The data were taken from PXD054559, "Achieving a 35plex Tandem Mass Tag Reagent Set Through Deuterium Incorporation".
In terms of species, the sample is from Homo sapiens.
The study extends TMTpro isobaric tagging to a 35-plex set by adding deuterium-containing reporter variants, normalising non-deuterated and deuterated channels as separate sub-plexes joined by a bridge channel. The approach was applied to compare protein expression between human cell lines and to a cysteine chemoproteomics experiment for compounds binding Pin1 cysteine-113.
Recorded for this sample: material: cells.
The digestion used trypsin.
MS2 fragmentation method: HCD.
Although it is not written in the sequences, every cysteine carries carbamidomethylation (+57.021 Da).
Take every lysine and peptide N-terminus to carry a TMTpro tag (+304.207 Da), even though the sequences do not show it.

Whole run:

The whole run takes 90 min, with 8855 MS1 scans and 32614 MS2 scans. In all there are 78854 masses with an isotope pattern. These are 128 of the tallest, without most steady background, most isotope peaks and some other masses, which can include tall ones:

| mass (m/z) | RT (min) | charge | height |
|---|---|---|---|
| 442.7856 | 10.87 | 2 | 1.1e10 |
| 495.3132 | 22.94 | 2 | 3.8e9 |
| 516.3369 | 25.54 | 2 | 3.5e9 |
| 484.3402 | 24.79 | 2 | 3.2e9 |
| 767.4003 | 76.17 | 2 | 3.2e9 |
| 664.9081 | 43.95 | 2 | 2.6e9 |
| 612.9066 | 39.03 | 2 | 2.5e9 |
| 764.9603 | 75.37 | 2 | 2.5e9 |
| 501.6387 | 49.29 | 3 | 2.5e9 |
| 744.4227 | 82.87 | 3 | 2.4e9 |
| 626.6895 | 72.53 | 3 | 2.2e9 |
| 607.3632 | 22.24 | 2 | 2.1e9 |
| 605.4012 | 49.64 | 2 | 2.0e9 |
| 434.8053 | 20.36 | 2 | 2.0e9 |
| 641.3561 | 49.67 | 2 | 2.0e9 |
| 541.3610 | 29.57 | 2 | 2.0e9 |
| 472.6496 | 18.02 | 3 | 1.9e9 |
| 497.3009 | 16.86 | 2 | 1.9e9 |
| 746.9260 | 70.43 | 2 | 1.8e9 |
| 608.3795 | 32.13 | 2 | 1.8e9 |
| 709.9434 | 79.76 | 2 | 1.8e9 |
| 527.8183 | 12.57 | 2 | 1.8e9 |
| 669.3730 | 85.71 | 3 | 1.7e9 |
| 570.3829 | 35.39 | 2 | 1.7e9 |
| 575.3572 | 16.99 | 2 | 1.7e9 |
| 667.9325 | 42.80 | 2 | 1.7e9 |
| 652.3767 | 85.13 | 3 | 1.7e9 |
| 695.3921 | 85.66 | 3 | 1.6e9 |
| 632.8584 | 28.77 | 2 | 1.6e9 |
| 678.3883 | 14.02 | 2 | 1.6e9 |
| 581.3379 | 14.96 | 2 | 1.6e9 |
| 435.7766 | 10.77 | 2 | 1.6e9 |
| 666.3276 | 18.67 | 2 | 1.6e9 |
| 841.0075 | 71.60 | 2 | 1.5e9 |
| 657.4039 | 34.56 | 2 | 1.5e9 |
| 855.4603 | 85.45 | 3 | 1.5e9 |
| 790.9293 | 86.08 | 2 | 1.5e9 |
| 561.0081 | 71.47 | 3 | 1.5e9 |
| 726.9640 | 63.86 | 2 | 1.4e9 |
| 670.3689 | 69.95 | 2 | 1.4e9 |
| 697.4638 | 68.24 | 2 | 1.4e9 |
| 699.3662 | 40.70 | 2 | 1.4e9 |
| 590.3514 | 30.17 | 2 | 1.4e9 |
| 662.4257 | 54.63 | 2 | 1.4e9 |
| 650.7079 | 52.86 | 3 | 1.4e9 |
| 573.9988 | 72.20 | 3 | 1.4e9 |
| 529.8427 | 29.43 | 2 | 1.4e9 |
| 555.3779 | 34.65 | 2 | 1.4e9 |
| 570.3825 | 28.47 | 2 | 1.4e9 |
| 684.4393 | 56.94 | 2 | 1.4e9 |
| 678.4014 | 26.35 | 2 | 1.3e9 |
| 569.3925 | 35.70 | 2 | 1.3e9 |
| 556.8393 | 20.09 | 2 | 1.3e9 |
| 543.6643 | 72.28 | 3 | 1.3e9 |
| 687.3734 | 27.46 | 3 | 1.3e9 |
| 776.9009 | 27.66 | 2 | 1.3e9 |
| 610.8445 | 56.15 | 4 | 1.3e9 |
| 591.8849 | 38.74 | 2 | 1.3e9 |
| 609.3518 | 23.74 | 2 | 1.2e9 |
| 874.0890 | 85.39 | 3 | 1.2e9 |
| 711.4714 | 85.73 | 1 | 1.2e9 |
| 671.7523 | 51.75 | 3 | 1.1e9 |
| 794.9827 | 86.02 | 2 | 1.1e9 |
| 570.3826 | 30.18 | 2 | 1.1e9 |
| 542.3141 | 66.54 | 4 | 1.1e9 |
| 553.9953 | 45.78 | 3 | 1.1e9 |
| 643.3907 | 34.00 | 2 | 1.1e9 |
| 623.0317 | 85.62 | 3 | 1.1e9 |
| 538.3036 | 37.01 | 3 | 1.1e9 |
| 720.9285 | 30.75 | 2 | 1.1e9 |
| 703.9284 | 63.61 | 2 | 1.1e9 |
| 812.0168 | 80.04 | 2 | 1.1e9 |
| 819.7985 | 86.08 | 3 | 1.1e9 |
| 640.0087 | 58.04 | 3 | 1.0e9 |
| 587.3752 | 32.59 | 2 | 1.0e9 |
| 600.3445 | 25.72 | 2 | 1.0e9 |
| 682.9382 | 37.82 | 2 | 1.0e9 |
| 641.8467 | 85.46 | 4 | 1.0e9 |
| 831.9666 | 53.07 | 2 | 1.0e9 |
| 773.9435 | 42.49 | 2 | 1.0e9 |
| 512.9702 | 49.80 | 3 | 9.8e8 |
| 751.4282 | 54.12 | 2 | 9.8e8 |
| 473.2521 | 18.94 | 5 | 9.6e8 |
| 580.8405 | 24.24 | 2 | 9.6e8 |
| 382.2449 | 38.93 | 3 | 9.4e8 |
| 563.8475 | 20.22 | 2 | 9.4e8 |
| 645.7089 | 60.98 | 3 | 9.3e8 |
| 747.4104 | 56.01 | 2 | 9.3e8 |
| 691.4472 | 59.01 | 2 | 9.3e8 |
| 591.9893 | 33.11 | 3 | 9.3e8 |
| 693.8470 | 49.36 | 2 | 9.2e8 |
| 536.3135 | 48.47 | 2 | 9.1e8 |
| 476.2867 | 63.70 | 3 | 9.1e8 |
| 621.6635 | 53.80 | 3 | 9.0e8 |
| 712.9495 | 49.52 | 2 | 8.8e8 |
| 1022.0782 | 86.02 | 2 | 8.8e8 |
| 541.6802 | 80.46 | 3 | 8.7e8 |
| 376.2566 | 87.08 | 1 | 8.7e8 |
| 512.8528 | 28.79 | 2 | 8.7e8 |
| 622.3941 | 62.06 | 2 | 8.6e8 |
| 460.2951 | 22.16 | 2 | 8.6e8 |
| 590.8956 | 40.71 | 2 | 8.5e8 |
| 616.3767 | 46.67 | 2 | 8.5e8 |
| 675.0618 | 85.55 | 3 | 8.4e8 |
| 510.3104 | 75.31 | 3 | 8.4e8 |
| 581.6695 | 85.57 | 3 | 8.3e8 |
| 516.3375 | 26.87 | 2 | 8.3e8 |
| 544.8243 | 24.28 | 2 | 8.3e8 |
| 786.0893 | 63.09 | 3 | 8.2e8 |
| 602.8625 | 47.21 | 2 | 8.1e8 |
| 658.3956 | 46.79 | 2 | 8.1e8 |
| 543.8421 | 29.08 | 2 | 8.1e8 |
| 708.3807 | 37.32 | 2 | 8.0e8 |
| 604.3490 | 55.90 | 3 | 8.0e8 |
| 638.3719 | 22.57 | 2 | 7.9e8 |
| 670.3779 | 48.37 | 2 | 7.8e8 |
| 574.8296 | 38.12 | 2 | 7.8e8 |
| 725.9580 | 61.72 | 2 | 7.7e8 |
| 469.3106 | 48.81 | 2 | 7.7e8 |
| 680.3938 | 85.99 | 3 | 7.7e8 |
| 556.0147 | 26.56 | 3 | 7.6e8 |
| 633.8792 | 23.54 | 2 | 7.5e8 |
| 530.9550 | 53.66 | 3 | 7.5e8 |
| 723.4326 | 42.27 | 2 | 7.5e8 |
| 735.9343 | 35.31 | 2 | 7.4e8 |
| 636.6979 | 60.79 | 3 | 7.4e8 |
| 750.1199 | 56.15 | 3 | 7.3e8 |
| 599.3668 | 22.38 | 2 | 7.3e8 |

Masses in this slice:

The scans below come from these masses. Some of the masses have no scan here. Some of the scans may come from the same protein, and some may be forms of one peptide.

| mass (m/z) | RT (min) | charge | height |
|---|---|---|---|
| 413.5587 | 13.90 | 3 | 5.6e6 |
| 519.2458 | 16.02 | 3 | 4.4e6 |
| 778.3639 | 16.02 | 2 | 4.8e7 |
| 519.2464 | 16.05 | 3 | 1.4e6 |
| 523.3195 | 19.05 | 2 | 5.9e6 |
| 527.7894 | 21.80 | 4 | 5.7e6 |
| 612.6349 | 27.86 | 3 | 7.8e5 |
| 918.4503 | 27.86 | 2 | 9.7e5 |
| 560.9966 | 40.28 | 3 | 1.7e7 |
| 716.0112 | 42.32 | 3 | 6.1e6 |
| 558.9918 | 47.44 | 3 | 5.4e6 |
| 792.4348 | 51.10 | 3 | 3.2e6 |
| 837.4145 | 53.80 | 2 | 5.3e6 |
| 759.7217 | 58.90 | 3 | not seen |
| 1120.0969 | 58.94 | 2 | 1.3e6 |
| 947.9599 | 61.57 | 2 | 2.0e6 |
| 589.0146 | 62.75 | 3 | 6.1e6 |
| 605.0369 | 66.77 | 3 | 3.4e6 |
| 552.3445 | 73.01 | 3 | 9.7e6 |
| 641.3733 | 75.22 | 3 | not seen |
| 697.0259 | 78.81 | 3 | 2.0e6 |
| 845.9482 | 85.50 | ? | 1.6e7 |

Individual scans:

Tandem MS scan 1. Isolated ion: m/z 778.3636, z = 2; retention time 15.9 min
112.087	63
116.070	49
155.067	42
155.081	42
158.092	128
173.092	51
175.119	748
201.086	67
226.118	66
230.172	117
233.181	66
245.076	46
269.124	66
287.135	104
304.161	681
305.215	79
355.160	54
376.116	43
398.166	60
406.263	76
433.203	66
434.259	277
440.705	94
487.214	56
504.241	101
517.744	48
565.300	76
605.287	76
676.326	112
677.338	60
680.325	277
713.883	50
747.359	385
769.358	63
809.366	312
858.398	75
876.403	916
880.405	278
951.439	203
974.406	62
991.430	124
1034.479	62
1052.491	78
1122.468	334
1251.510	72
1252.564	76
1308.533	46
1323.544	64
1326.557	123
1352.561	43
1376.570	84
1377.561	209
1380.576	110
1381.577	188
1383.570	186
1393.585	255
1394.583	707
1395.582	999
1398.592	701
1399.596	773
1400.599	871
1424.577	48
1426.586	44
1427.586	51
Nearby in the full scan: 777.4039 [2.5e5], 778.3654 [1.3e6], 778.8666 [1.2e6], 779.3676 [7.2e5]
Proposed sequence: EMDEAATAEER (confidence 99%)
Protein: Eukaryotic translation initiation factor 4 gamma 1 (EIF4G1, Q04637)
Marked peaks:
876.403 → y8
175.119 → y1
304.161 → y2
747.359 → y7
1122.468 → y10
809.366 → b4
880.405 → b5
680.325 → b3
434.259 → b1
951.439 → b6
158.092 → y1-NH3
991.430 → y9
676.326 → y6
287.135 → y2-NH3
504.241 → y4
305.215 → cleaved tag
1052.491 → b7
565.300 → b2
406.263 → a1
1252.564 → b9
605.287 → y5
858.398 → y8-H2O
201.086 → int EA
433.203 → y3
112.087 → imm R-NH3
769.358 → precursor-H2O 2+
974.406 → y9-NH3
1034.479 → b7-H2O
487.214 → y4-NH3
173.092 → int AT
245.076 → int DE
376.116 → int MDE
155.081 → int AT-H2O

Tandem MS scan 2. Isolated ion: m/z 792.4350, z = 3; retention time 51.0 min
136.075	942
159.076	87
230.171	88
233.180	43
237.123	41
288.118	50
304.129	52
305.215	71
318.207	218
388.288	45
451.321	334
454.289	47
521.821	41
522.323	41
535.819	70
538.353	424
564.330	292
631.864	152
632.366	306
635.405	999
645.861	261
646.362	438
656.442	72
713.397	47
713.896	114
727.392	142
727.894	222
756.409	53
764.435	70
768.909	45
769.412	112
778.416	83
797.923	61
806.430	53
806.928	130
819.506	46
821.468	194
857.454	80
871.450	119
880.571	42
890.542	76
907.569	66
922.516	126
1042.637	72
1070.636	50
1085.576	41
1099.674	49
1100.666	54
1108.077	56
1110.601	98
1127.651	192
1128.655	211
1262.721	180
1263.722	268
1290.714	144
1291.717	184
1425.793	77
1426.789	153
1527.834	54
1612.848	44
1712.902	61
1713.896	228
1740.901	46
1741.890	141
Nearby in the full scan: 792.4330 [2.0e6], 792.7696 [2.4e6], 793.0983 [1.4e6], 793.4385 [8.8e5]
Proposed sequence: RVLYAYGYYTGEPSK (confidence 99%)
Protein: Glutathione S-transferase 3, mitochondrial (MGST3, O14880)
Marked peaks:
635.405 → y3
136.075 → imm Y
538.353 → y2
451.321 → y1
564.330 → b7 2+
1263.722 → a8 iso1
645.861 → b8 2+
727.894 → b9 2+ iso1
318.207 → y3 2+
1128.655 → b7 iso1
821.468 → y5
1127.651 → b7
1291.717 → b8 iso1
1262.721 → a8
1290.714 → b8
727.392 → b9 2+
922.516 → y6
769.412 → b10-NH3 2+
159.076 → int TG
890.542 → b5-NH3
656.442 → b3-NH3
1042.637 → a6
305.215 → cleaved tag
535.819 → b6 2+
907.569 → b5
1712.902 → a12
806.430 → b11 2+
1070.636 → b6
288.118 → int TGE
454.289 → b5 2+
1740.901 → b12
819.506 → b4-NH3
768.909 → b10-H2O 2+
1085.576 → y7

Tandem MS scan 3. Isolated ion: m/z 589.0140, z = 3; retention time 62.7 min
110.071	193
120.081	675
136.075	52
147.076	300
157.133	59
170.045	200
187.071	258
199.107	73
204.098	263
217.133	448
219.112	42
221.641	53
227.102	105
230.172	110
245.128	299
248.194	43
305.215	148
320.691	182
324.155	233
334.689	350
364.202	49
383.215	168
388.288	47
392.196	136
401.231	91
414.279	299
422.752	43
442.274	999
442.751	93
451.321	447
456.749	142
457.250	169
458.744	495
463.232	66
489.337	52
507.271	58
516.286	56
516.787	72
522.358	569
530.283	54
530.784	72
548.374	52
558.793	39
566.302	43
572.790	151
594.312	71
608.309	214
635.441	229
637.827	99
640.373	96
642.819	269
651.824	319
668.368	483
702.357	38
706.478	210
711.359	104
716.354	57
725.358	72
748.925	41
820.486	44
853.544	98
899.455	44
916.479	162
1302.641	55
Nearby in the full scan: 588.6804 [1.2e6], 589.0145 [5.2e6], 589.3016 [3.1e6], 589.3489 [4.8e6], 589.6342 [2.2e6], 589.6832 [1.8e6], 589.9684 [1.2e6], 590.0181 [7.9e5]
Proposed sequence: HPEPFFALAK (confidence 99%)
Protein: NAD-dependent protein deacetylase sirtuin-2 (SIRT2, Q8IXJ6)
Marked peaks:
442.274 → b1
120.081 → imm F
522.358 → y2
668.368 → b3
217.133 → int PF-CO
451.321 → y1
334.689 → b3 2+
245.128 → int PF
414.279 → a1
324.155 → int PEP
635.441 → y3
706.478 → y4
110.071 → imm H
383.215 → b4 2+
305.215 → cleaved tag
456.749 → b5 2+
392.196 → int PFF
227.102 → int PE
853.544 → y5
640.373 → a3
199.107 → int PE-CO
463.232 → int PFFA
530.283 → b6 2+
221.641 → b1 2+
219.112 → int FA

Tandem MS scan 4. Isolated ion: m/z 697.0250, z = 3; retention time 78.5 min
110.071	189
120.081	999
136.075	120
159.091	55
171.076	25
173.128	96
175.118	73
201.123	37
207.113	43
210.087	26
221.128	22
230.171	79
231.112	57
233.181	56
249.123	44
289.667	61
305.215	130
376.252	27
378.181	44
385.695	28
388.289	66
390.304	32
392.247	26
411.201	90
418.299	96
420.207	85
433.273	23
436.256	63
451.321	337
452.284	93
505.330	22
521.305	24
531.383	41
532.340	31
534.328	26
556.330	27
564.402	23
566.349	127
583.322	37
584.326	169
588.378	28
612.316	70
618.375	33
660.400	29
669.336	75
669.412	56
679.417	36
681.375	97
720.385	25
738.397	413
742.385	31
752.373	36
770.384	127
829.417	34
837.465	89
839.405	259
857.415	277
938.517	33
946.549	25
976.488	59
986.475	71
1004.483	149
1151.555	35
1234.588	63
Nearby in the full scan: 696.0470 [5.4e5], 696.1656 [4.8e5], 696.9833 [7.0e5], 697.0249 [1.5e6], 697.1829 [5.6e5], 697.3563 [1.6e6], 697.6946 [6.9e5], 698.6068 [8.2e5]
Proposed sequence: FCGTSFFTVGDDK (confidence 99%)
Protein: DDB1- and CUL4-associated factor 13 (DCAF13, Q9NV06)
Marked peaks:
120.081 → imm F
738.397 → y4
451.321 → y1
857.415 → b5
839.405 → b5-H2O
584.326 → a2
1004.483 → b6
305.215 → cleaved tag
770.384 → b4
566.349 → y2
681.375 → y3
173.128 → int TV-CO
452.284 → b1
837.465 → y5
669.336 → b3
986.475 → b6-H2O
612.316 → b2
1234.588 → b8-H2O
976.488 → a6
231.112 → int FT-H2O
249.123 → int FT
201.123 → int TV
752.373 → b4-H2O
1151.555 → b7
829.417 → a5
938.517 → y6
742.385 → a4
720.385 → y4-H2O
221.128 → int FT-CO

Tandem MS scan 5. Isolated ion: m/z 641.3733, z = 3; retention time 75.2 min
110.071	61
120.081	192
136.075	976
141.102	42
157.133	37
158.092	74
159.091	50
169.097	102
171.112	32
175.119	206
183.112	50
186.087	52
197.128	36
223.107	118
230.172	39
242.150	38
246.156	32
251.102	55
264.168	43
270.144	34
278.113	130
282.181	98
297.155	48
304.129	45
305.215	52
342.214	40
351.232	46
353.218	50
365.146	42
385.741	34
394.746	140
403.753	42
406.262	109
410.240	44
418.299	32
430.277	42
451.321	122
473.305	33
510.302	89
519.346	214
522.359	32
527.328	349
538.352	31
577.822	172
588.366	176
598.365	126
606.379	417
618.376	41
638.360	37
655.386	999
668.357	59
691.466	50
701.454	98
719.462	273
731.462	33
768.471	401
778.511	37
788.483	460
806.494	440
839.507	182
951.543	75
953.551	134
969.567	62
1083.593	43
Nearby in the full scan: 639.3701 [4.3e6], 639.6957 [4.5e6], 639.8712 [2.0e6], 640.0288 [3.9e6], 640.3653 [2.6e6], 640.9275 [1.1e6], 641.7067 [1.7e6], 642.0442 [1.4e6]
Proposed sequence: TLSLSYNALGAPALAR (confidence 99%)
Protein: Tonsoku-like protein (TONSL, Q96HA7)
Marked peaks:
655.386 → y7
136.075 → imm Y
788.483 → b5-H2O
806.494 → b5
606.379 → b3
768.471 → y8
527.328 → y5
719.462 → b4
519.346 → b2
175.119 → y1
839.507 → y9
588.366 → b3-H2O
953.551 → y10
278.113 → int YN
598.365 → y6
223.107 → int SY-CO
406.262 → b1
169.097 → int AP
701.454 → b4-H2O
282.181 → int PAL
510.302 → y5-NH3
951.543 → b6-H2O
158.092 → y1-NH3
969.567 → b6
251.102 → int SY
186.087 → int NA
305.215 → cleaved tag
353.218 → int APAL
691.466 → a4
297.155 → int GAPA
1083.593 → b7
264.168 → y5 2+
430.277 → y4
141.102 → int AP-CO
365.146 → int SYN
342.214 → y3-NH3
242.150 → int ALG
638.360 → y7-NH3
246.156 → y2
171.112 → int LG

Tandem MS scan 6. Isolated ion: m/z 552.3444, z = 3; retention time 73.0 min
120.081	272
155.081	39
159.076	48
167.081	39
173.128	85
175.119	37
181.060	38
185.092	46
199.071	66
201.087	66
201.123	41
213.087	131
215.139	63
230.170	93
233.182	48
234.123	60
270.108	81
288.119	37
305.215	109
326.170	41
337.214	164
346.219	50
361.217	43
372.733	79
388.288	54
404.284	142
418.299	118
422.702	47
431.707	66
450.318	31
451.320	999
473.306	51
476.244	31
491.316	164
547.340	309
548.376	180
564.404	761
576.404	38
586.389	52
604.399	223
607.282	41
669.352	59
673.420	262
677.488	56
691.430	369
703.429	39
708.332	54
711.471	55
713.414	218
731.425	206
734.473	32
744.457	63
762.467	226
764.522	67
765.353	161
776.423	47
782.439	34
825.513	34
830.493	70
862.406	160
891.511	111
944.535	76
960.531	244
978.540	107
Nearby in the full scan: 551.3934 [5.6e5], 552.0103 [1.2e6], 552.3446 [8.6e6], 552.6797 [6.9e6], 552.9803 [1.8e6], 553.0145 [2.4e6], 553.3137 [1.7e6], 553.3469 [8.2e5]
Proposed sequence: VSLSAESLLK (confidence 99%)
Protein: ETS-related transcription factor Elf-2 (ELF2, Q15723)
Marked peaks:
451.320 → y1
564.404 → y2
691.430 → b4
673.420 → b4-H2O
960.531 → b7-H2O
762.467 → b5
604.399 → b3
491.316 → b2
404.284 → b1
891.511 → b6
305.215 → cleaved tag
978.540 → b7
173.128 → int SL-CO
270.108 → int SAE-H2O
764.522 → y4
201.087 → int AE
744.457 → b5-H2O
677.488 → y3
586.389 → b3-H2O
473.306 → b2-H2O
159.076 → int SA
201.123 → int SL
576.404 → a3
288.119 → int SAE
734.473 → a5
Another precursor seems to contribute: IEPSVNFLK (3+, m/z 552.34): b2 547.340, y3 711.471, b4 731.425, y4 825.513, b5 830.493, b6 944.535

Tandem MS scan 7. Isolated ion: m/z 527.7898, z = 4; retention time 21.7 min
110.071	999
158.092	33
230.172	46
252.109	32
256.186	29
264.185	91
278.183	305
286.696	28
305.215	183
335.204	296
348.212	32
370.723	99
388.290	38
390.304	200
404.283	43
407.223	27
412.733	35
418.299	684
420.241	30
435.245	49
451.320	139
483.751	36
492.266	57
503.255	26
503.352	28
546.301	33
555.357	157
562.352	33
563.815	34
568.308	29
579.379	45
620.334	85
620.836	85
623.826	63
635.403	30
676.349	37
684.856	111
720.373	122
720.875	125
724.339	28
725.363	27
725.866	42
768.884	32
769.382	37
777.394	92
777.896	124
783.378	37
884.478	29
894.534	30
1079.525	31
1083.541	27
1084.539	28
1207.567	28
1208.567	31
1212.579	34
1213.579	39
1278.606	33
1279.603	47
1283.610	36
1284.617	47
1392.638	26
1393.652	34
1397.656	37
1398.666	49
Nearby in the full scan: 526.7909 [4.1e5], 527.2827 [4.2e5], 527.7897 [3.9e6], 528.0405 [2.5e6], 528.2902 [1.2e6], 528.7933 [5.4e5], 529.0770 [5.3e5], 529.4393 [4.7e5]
Proposed sequence: IHNAENIQPGEQK, carrying a sodium ion in place of a proton (+21.982 Da) at an undetermined site (confidence 90%)
Protein: Eukaryotic translation initiation factor 4 gamma 1 (EIF4G1, Q04637)
Marked peaks:
110.071 → imm H
418.299 → b1
278.183 → b2 2+
335.204 → b3 2+
390.304 → a1
305.215 → cleaved tag
555.357 → b2
451.320 → y1
720.875 → y10 2+ iso1
777.896 → y11 2+ iso1
720.373 → y10 2+
684.856 → y9 2+
370.723 → b4 2+
777.394 → y11 2+
620.836 → y8 2+ iso1
620.334 → y8 2+
492.266 → b6 2+
435.245 → b5 2+
579.379 → y2
769.382 → y11-NH3 2+ iso1
676.349 → y9-NH3 2+
483.751 → b6-NH3 2+
562.352 → y2-NH3
252.109 → int HN
768.884 → y11-NH3 2+
884.478 → y5

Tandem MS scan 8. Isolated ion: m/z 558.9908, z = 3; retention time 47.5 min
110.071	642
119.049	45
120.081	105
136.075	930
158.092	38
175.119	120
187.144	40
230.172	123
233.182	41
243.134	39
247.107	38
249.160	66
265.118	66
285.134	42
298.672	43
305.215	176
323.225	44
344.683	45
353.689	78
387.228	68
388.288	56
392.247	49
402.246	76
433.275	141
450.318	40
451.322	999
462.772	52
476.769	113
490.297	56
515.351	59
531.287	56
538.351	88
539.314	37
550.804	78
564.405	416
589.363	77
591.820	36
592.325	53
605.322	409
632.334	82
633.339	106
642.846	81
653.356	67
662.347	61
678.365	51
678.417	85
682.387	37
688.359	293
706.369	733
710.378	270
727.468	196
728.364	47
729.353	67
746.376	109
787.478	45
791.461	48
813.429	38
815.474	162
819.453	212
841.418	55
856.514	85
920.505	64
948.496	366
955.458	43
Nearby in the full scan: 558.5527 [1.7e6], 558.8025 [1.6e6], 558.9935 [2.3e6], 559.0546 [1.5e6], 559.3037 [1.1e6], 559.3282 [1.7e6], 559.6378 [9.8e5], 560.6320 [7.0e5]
Proposed sequence: QGDTIEYLK (confidence 99%)
Protein: Transmembrane protein 192 (TMEM192, Q8IY95)
Marked peaks:
451.322 → y1
136.075 → imm Y
706.369 → b4
564.405 → y2
605.322 → b3
948.496 → b6
688.359 → b4-H2O
819.453 → b5
727.468 → y3
305.215 → cleaved tag
433.275 → b1
856.514 → y4
920.505 → a6
490.297 → b2
791.461 → a5
243.134 → int IE

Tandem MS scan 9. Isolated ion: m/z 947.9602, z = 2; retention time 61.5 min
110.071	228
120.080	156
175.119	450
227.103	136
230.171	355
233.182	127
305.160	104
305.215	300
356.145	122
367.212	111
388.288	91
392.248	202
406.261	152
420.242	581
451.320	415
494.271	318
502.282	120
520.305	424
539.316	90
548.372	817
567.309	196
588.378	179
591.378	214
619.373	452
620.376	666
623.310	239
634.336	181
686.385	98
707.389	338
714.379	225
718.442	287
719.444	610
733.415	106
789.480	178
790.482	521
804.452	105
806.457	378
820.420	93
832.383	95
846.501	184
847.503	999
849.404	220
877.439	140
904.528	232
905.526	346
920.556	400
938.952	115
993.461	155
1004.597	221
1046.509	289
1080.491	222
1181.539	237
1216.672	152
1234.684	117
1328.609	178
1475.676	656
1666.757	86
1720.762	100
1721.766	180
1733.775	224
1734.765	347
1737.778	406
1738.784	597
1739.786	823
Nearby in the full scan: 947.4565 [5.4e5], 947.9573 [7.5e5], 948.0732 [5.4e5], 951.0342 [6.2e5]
Proposed sequence: DFFTSGSPEETAFR (confidence 99%)
Protein: Dynamin-like GTPase OPA1, mitochondrial (OPA1, O60313)
Marked peaks:
1475.676 → y13
420.242 → b1
175.119 → y1
494.271 → y4
305.215 → cleaved tag
1046.509 → b7
623.310 → y5
1181.539 → y11
714.379 → b3
1080.491 → y10
849.404 → y7
392.248 → a1
567.309 → b2
1328.609 → y12
120.080 → imm F
993.461 → y9
356.145 → int PEE
938.952 → precursor-H2O 2+
305.160 → y2-NH3
686.385 → a3
832.383 → y7-NH3
539.316 → a2

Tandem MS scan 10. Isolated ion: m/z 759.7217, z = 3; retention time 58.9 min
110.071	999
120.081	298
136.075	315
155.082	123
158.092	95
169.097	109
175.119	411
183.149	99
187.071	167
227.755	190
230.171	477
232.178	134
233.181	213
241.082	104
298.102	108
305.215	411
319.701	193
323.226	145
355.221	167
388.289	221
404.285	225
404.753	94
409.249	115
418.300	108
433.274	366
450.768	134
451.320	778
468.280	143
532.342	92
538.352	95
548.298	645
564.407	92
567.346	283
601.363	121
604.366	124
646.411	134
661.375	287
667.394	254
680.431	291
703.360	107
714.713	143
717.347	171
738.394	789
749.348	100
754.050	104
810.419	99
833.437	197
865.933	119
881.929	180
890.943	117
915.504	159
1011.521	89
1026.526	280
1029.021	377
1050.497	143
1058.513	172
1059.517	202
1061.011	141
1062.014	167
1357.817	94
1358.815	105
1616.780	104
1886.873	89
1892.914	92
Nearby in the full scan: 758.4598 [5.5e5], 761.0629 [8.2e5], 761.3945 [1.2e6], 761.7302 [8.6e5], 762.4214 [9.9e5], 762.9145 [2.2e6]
Proposed sequence: none found

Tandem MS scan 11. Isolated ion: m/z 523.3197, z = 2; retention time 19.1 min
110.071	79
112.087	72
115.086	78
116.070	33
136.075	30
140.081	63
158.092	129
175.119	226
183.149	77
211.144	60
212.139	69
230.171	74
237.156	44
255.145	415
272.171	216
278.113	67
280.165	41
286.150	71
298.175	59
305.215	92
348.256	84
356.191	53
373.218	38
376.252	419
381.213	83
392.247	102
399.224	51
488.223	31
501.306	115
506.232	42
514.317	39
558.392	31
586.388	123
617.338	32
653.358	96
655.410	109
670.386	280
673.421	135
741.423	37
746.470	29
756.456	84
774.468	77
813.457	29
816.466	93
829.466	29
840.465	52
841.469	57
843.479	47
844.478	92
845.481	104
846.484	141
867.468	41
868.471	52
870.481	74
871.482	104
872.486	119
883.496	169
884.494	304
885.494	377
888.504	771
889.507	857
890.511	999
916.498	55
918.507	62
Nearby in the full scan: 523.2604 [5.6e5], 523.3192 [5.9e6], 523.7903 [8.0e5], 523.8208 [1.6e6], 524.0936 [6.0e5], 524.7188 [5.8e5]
Proposed sequence: APLSTPR (confidence 98%)
Protein: NAD-dependent protein deacetylase sirtuin-2 (SIRT2, Q8IXJ6)
Marked peaks:
376.252 → b1
255.145 → y2-NH3
670.386 → y6
175.119 → y1
272.171 → y2
673.421 → b4
158.092 → y1-NH3
586.388 → b3
655.410 → b4-H2O
653.358 → y6-NH3
305.215 → cleaved tag
756.456 → b5-H2O
348.256 → a1
774.468 → b5
112.087 → imm R-NH3
298.175 → int PLS
356.191 → y3-NH3
399.224 → int PLST
280.165 → int PLS-H2O
514.317 → precursor-H2O 2+
373.218 → y3
558.392 → a3
746.470 → a5

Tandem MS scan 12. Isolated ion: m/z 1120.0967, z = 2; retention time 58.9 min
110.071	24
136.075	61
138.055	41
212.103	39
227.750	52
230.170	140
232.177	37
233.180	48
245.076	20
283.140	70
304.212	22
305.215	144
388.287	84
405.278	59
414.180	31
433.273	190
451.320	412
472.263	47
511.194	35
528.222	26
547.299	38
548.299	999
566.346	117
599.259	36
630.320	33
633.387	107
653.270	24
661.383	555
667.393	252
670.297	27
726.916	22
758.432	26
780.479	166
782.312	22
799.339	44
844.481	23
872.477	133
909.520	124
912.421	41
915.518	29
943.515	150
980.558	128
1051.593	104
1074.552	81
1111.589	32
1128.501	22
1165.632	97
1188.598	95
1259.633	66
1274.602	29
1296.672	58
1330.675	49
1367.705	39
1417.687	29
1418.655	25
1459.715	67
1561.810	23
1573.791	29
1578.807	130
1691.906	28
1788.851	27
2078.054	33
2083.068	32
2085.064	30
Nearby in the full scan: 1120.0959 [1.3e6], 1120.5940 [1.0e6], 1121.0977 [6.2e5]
Proposed sequence: QDLPNAMNAAEITDK (confidence 99%)
Protein: ADP-ribosylation factor 1 (ARF1, P84077) (or a close relative)
Marked peaks:
548.299 → b2
661.383 → b3
451.320 → y1
667.393 → y3
433.273 → b1
780.479 → y4
943.515 → b6
305.215 → cleaved tag
872.477 → b5
1578.807 → y12
980.558 → y6
909.520 → y5
566.346 → y2
633.387 → a3
1051.593 → y7
1165.632 → y8
1188.598 → b8
1074.552 → b7
283.140 → int PNA
1459.715 → b11
1259.633 → b9
405.278 → a1
1296.672 → y9
1330.675 → b10
1367.705 → y10
212.103 → int PN
599.259 → int PNAMNA
1111.589 → precursor-NH3 2+
414.180 → int PNAM
915.518 → a6
1691.906 → y13
528.222 → int PNAMN
758.432 → b4
844.481 → a5

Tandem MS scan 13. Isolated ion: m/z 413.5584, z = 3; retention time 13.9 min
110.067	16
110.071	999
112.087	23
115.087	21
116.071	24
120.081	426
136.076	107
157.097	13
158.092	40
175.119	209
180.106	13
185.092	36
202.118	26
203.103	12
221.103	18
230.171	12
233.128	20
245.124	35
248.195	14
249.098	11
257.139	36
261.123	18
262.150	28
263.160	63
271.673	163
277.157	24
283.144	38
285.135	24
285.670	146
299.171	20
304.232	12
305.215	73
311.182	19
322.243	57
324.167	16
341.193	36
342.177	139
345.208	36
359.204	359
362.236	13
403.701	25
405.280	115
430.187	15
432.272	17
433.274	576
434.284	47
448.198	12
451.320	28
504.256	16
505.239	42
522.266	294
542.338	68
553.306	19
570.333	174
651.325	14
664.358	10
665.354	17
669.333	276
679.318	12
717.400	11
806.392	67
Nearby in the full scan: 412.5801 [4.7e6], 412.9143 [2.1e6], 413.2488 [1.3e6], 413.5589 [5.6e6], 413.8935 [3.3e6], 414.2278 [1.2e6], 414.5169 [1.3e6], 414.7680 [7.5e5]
Proposed sequence: QHFYPSR (confidence 99%)
Protein: Eukaryotic translation initiation factor 4 gamma 1 (EIF4G1, Q04637)
Marked peaks:
110.071 → imm H
433.274 → b1
120.081 → imm F
359.204 → y3
522.266 → y4
669.333 → y5
175.119 → y1
570.333 → b2
285.670 → b2 2+
342.177 → y3-NH3
405.280 → a1
136.076 → imm Y
305.215 → cleaved tag
542.338 → a2
806.392 → y6
505.239 → y4-NH3
158.092 → y1-NH3
185.092 → int PS
257.139 → int HF-CO
341.193 → y3-H2O
245.124 → y2-NH3
262.150 → y2
403.701 → y6 2+
285.135 → int HF
277.157 → b2-NH3 2+
112.087 → imm R-NH3
233.128 → int YP-CO
553.306 → b2-NH3
261.123 → int YP
504.256 → y4-H2O
651.325 → y5-H2O
157.097 → int PS-CO
180.106 → y3 2+
448.198 → int HFY
717.400 → b3

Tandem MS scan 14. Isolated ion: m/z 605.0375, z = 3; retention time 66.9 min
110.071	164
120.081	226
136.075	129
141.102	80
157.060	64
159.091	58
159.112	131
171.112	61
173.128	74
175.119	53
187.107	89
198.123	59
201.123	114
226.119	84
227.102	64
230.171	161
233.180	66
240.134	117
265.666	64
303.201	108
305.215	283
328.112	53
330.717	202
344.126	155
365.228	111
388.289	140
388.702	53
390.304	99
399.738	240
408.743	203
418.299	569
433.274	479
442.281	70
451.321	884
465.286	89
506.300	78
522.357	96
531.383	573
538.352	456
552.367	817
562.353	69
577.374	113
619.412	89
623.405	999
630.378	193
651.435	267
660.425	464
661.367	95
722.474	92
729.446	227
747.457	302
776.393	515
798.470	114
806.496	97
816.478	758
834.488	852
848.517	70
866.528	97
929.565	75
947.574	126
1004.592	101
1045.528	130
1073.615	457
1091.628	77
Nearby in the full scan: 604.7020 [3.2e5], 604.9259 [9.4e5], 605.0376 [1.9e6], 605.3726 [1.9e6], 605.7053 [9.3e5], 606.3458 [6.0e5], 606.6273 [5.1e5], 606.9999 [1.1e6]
Proposed sequence: LIESSLGSVATK (confidence 99%)
Protein: Phosphatidylinositol 4-phosphate 3-kinase C2 domain-containing subunit beta (PIK3C2B, O00750)
Marked peaks:
623.405 → y3
451.321 → y1
834.488 → b5
552.367 → y2
816.478 → b5-H2O
531.383 → b2
418.299 → b1
660.425 → b3
1073.615 → b8-H2O
747.457 → b4
305.215 → cleaved tag
729.446 → b4-H2O
159.112 → int SV-CO
947.574 → b6
201.123 → int SL
303.201 → y3-H2O 2+
1004.592 → b7
390.304 → a1
866.528 → y6
806.496 → a5
722.474 → y4
187.107 → int SV
1091.628 → b8
929.565 → b6-H2O
173.128 → int SL-CO
848.517 → y6-H2O
171.112 → int LG

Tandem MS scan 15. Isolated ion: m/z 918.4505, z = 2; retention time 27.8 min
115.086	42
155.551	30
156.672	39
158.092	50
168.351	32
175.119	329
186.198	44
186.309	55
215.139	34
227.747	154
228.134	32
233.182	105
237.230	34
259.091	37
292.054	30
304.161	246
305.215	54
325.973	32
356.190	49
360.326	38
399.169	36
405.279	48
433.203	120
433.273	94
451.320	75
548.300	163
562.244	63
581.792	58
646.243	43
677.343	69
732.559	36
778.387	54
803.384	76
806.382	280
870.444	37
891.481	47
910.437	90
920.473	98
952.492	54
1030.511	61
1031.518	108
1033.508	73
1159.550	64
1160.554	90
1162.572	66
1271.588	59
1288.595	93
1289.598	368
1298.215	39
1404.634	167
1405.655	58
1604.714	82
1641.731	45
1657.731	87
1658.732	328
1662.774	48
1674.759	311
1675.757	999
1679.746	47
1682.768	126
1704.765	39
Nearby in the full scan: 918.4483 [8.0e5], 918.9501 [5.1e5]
Proposed sequence: QDEEINQIEEER (confidence 99%)
Protein: SH2 domain-containing protein 4A (SH2D4A, Q9H788)
Marked peaks:
175.119 → y1
806.382 → b4
304.161 → y2
548.300 → b2
433.203 → y3
433.273 → b1
1288.595 → y10
1160.554 → y9 iso1
803.384 → y6
1033.508 → b6
677.343 → b3
1159.550 → y9
562.244 → y4
1030.511 → y8
305.215 → cleaved tag
778.387 → a4
158.092 → y1-NH3
356.190 → int INQ
405.279 → a1

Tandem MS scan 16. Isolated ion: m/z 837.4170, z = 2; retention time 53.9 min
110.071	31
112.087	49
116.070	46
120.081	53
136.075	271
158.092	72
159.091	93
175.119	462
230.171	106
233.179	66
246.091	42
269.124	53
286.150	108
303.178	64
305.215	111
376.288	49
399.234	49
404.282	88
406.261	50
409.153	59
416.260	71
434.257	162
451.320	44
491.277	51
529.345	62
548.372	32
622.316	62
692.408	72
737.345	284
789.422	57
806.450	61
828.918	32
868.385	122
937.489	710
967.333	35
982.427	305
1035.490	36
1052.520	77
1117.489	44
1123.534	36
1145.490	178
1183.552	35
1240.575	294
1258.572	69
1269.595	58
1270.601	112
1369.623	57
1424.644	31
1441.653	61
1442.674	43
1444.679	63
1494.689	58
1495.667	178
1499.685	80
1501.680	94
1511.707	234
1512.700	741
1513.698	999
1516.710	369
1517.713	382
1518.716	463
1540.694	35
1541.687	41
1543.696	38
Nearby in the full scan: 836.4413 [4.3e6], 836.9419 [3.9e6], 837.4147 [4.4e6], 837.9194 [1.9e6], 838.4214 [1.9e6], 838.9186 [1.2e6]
Proposed sequence: EGMDMNYIIQR (confidence 99%)
Protein: SAP30-binding protein (SAP30BP, Q9UHR5)
Marked peaks:
937.489 → y7
175.119 → y1
982.427 → b6
1240.575 → y10
737.345 → b4
136.075 → imm Y
1145.490 → b7
434.257 → b1
868.385 → b5
305.215 → cleaved tag
286.150 → y2-NH3
1052.520 → y8
158.092 → y1-NH3
692.408 → y5
416.260 → y3
1258.572 → b8
303.178 → y2
529.345 → y4
622.316 → b3
806.450 → y6
409.153 → int MNY
789.422 → y6-NH3
491.277 → b2
406.261 → a1
112.087 → imm R-NH3
399.234 → y3-NH3
1117.489 → a7
246.091 → int MN
1035.490 → y8-NH3
1183.552 → y9

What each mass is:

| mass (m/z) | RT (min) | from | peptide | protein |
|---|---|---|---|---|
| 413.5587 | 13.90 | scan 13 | QHFYPSR | EIF4G1 |
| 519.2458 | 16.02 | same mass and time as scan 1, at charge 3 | EMDEAATAEER | EIF4G1 |
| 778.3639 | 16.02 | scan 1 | EMDEAATAEER | EIF4G1 |
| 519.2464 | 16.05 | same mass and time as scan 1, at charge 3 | EMDEAATAEER | EIF4G1 |
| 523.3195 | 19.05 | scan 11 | APLSTPR | SIRT2 |
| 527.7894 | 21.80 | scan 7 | IHNAENIQPGEQK and a sodium ion in place of a proton (+21.982 Da), position not fixed by the fragments | EIF4G1 |
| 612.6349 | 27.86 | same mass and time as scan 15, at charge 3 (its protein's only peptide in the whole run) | QDEEINQIEEER | SH2D4A (rests on one peptide) |
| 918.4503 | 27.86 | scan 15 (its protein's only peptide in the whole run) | QDEEINQIEEER | SH2D4A (rests on one peptide) |
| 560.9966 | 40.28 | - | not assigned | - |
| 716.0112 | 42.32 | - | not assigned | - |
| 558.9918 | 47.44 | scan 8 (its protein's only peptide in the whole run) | QGDTIEYLK | TMEM192 (rests on one peptide) |
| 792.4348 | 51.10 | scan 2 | RVLYAYGYYTGEPSK | MGST3 |
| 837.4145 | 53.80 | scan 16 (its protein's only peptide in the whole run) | EGMDMNYIIQR | SAP30BP (rests on one peptide) |
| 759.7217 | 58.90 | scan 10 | not assigned | - |
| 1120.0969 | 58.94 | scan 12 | QDLPNAMNAAEITDK | ARF1 (or a close relative) |
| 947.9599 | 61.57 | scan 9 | DFFTSGSPEETAFR | OPA1 |
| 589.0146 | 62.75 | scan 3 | HPEPFFALAK | SIRT2 |
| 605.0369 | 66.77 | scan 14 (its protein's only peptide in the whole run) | LIESSLGSVATK | PIK3C2B (rests on one peptide) |
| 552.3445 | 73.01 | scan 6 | VSLSAESLLK | ELF2 |
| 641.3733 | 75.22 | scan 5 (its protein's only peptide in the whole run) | TLSLSYNALGAPALAR | TONSL (rests on one peptide) |
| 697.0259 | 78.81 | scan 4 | FCGTSFFTVGDDK | DCAF13 |
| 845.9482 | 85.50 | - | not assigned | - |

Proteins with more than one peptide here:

- Scans 1, 7 and 13: 3 peptides of Eukaryotic translation initiation factor 4 gamma 1 (EIF4G1, Q04637). These scans cover residues 49-55, 581-593 and 867-877 of its 1599 residues.
- Scans 3 and 11: 2 peptides of NAD-dependent protein deacetylase sirtuin-2 (SIRT2, Q8IXJ6). These scans cover residues 127-136 and 276-282 of its 389 residues.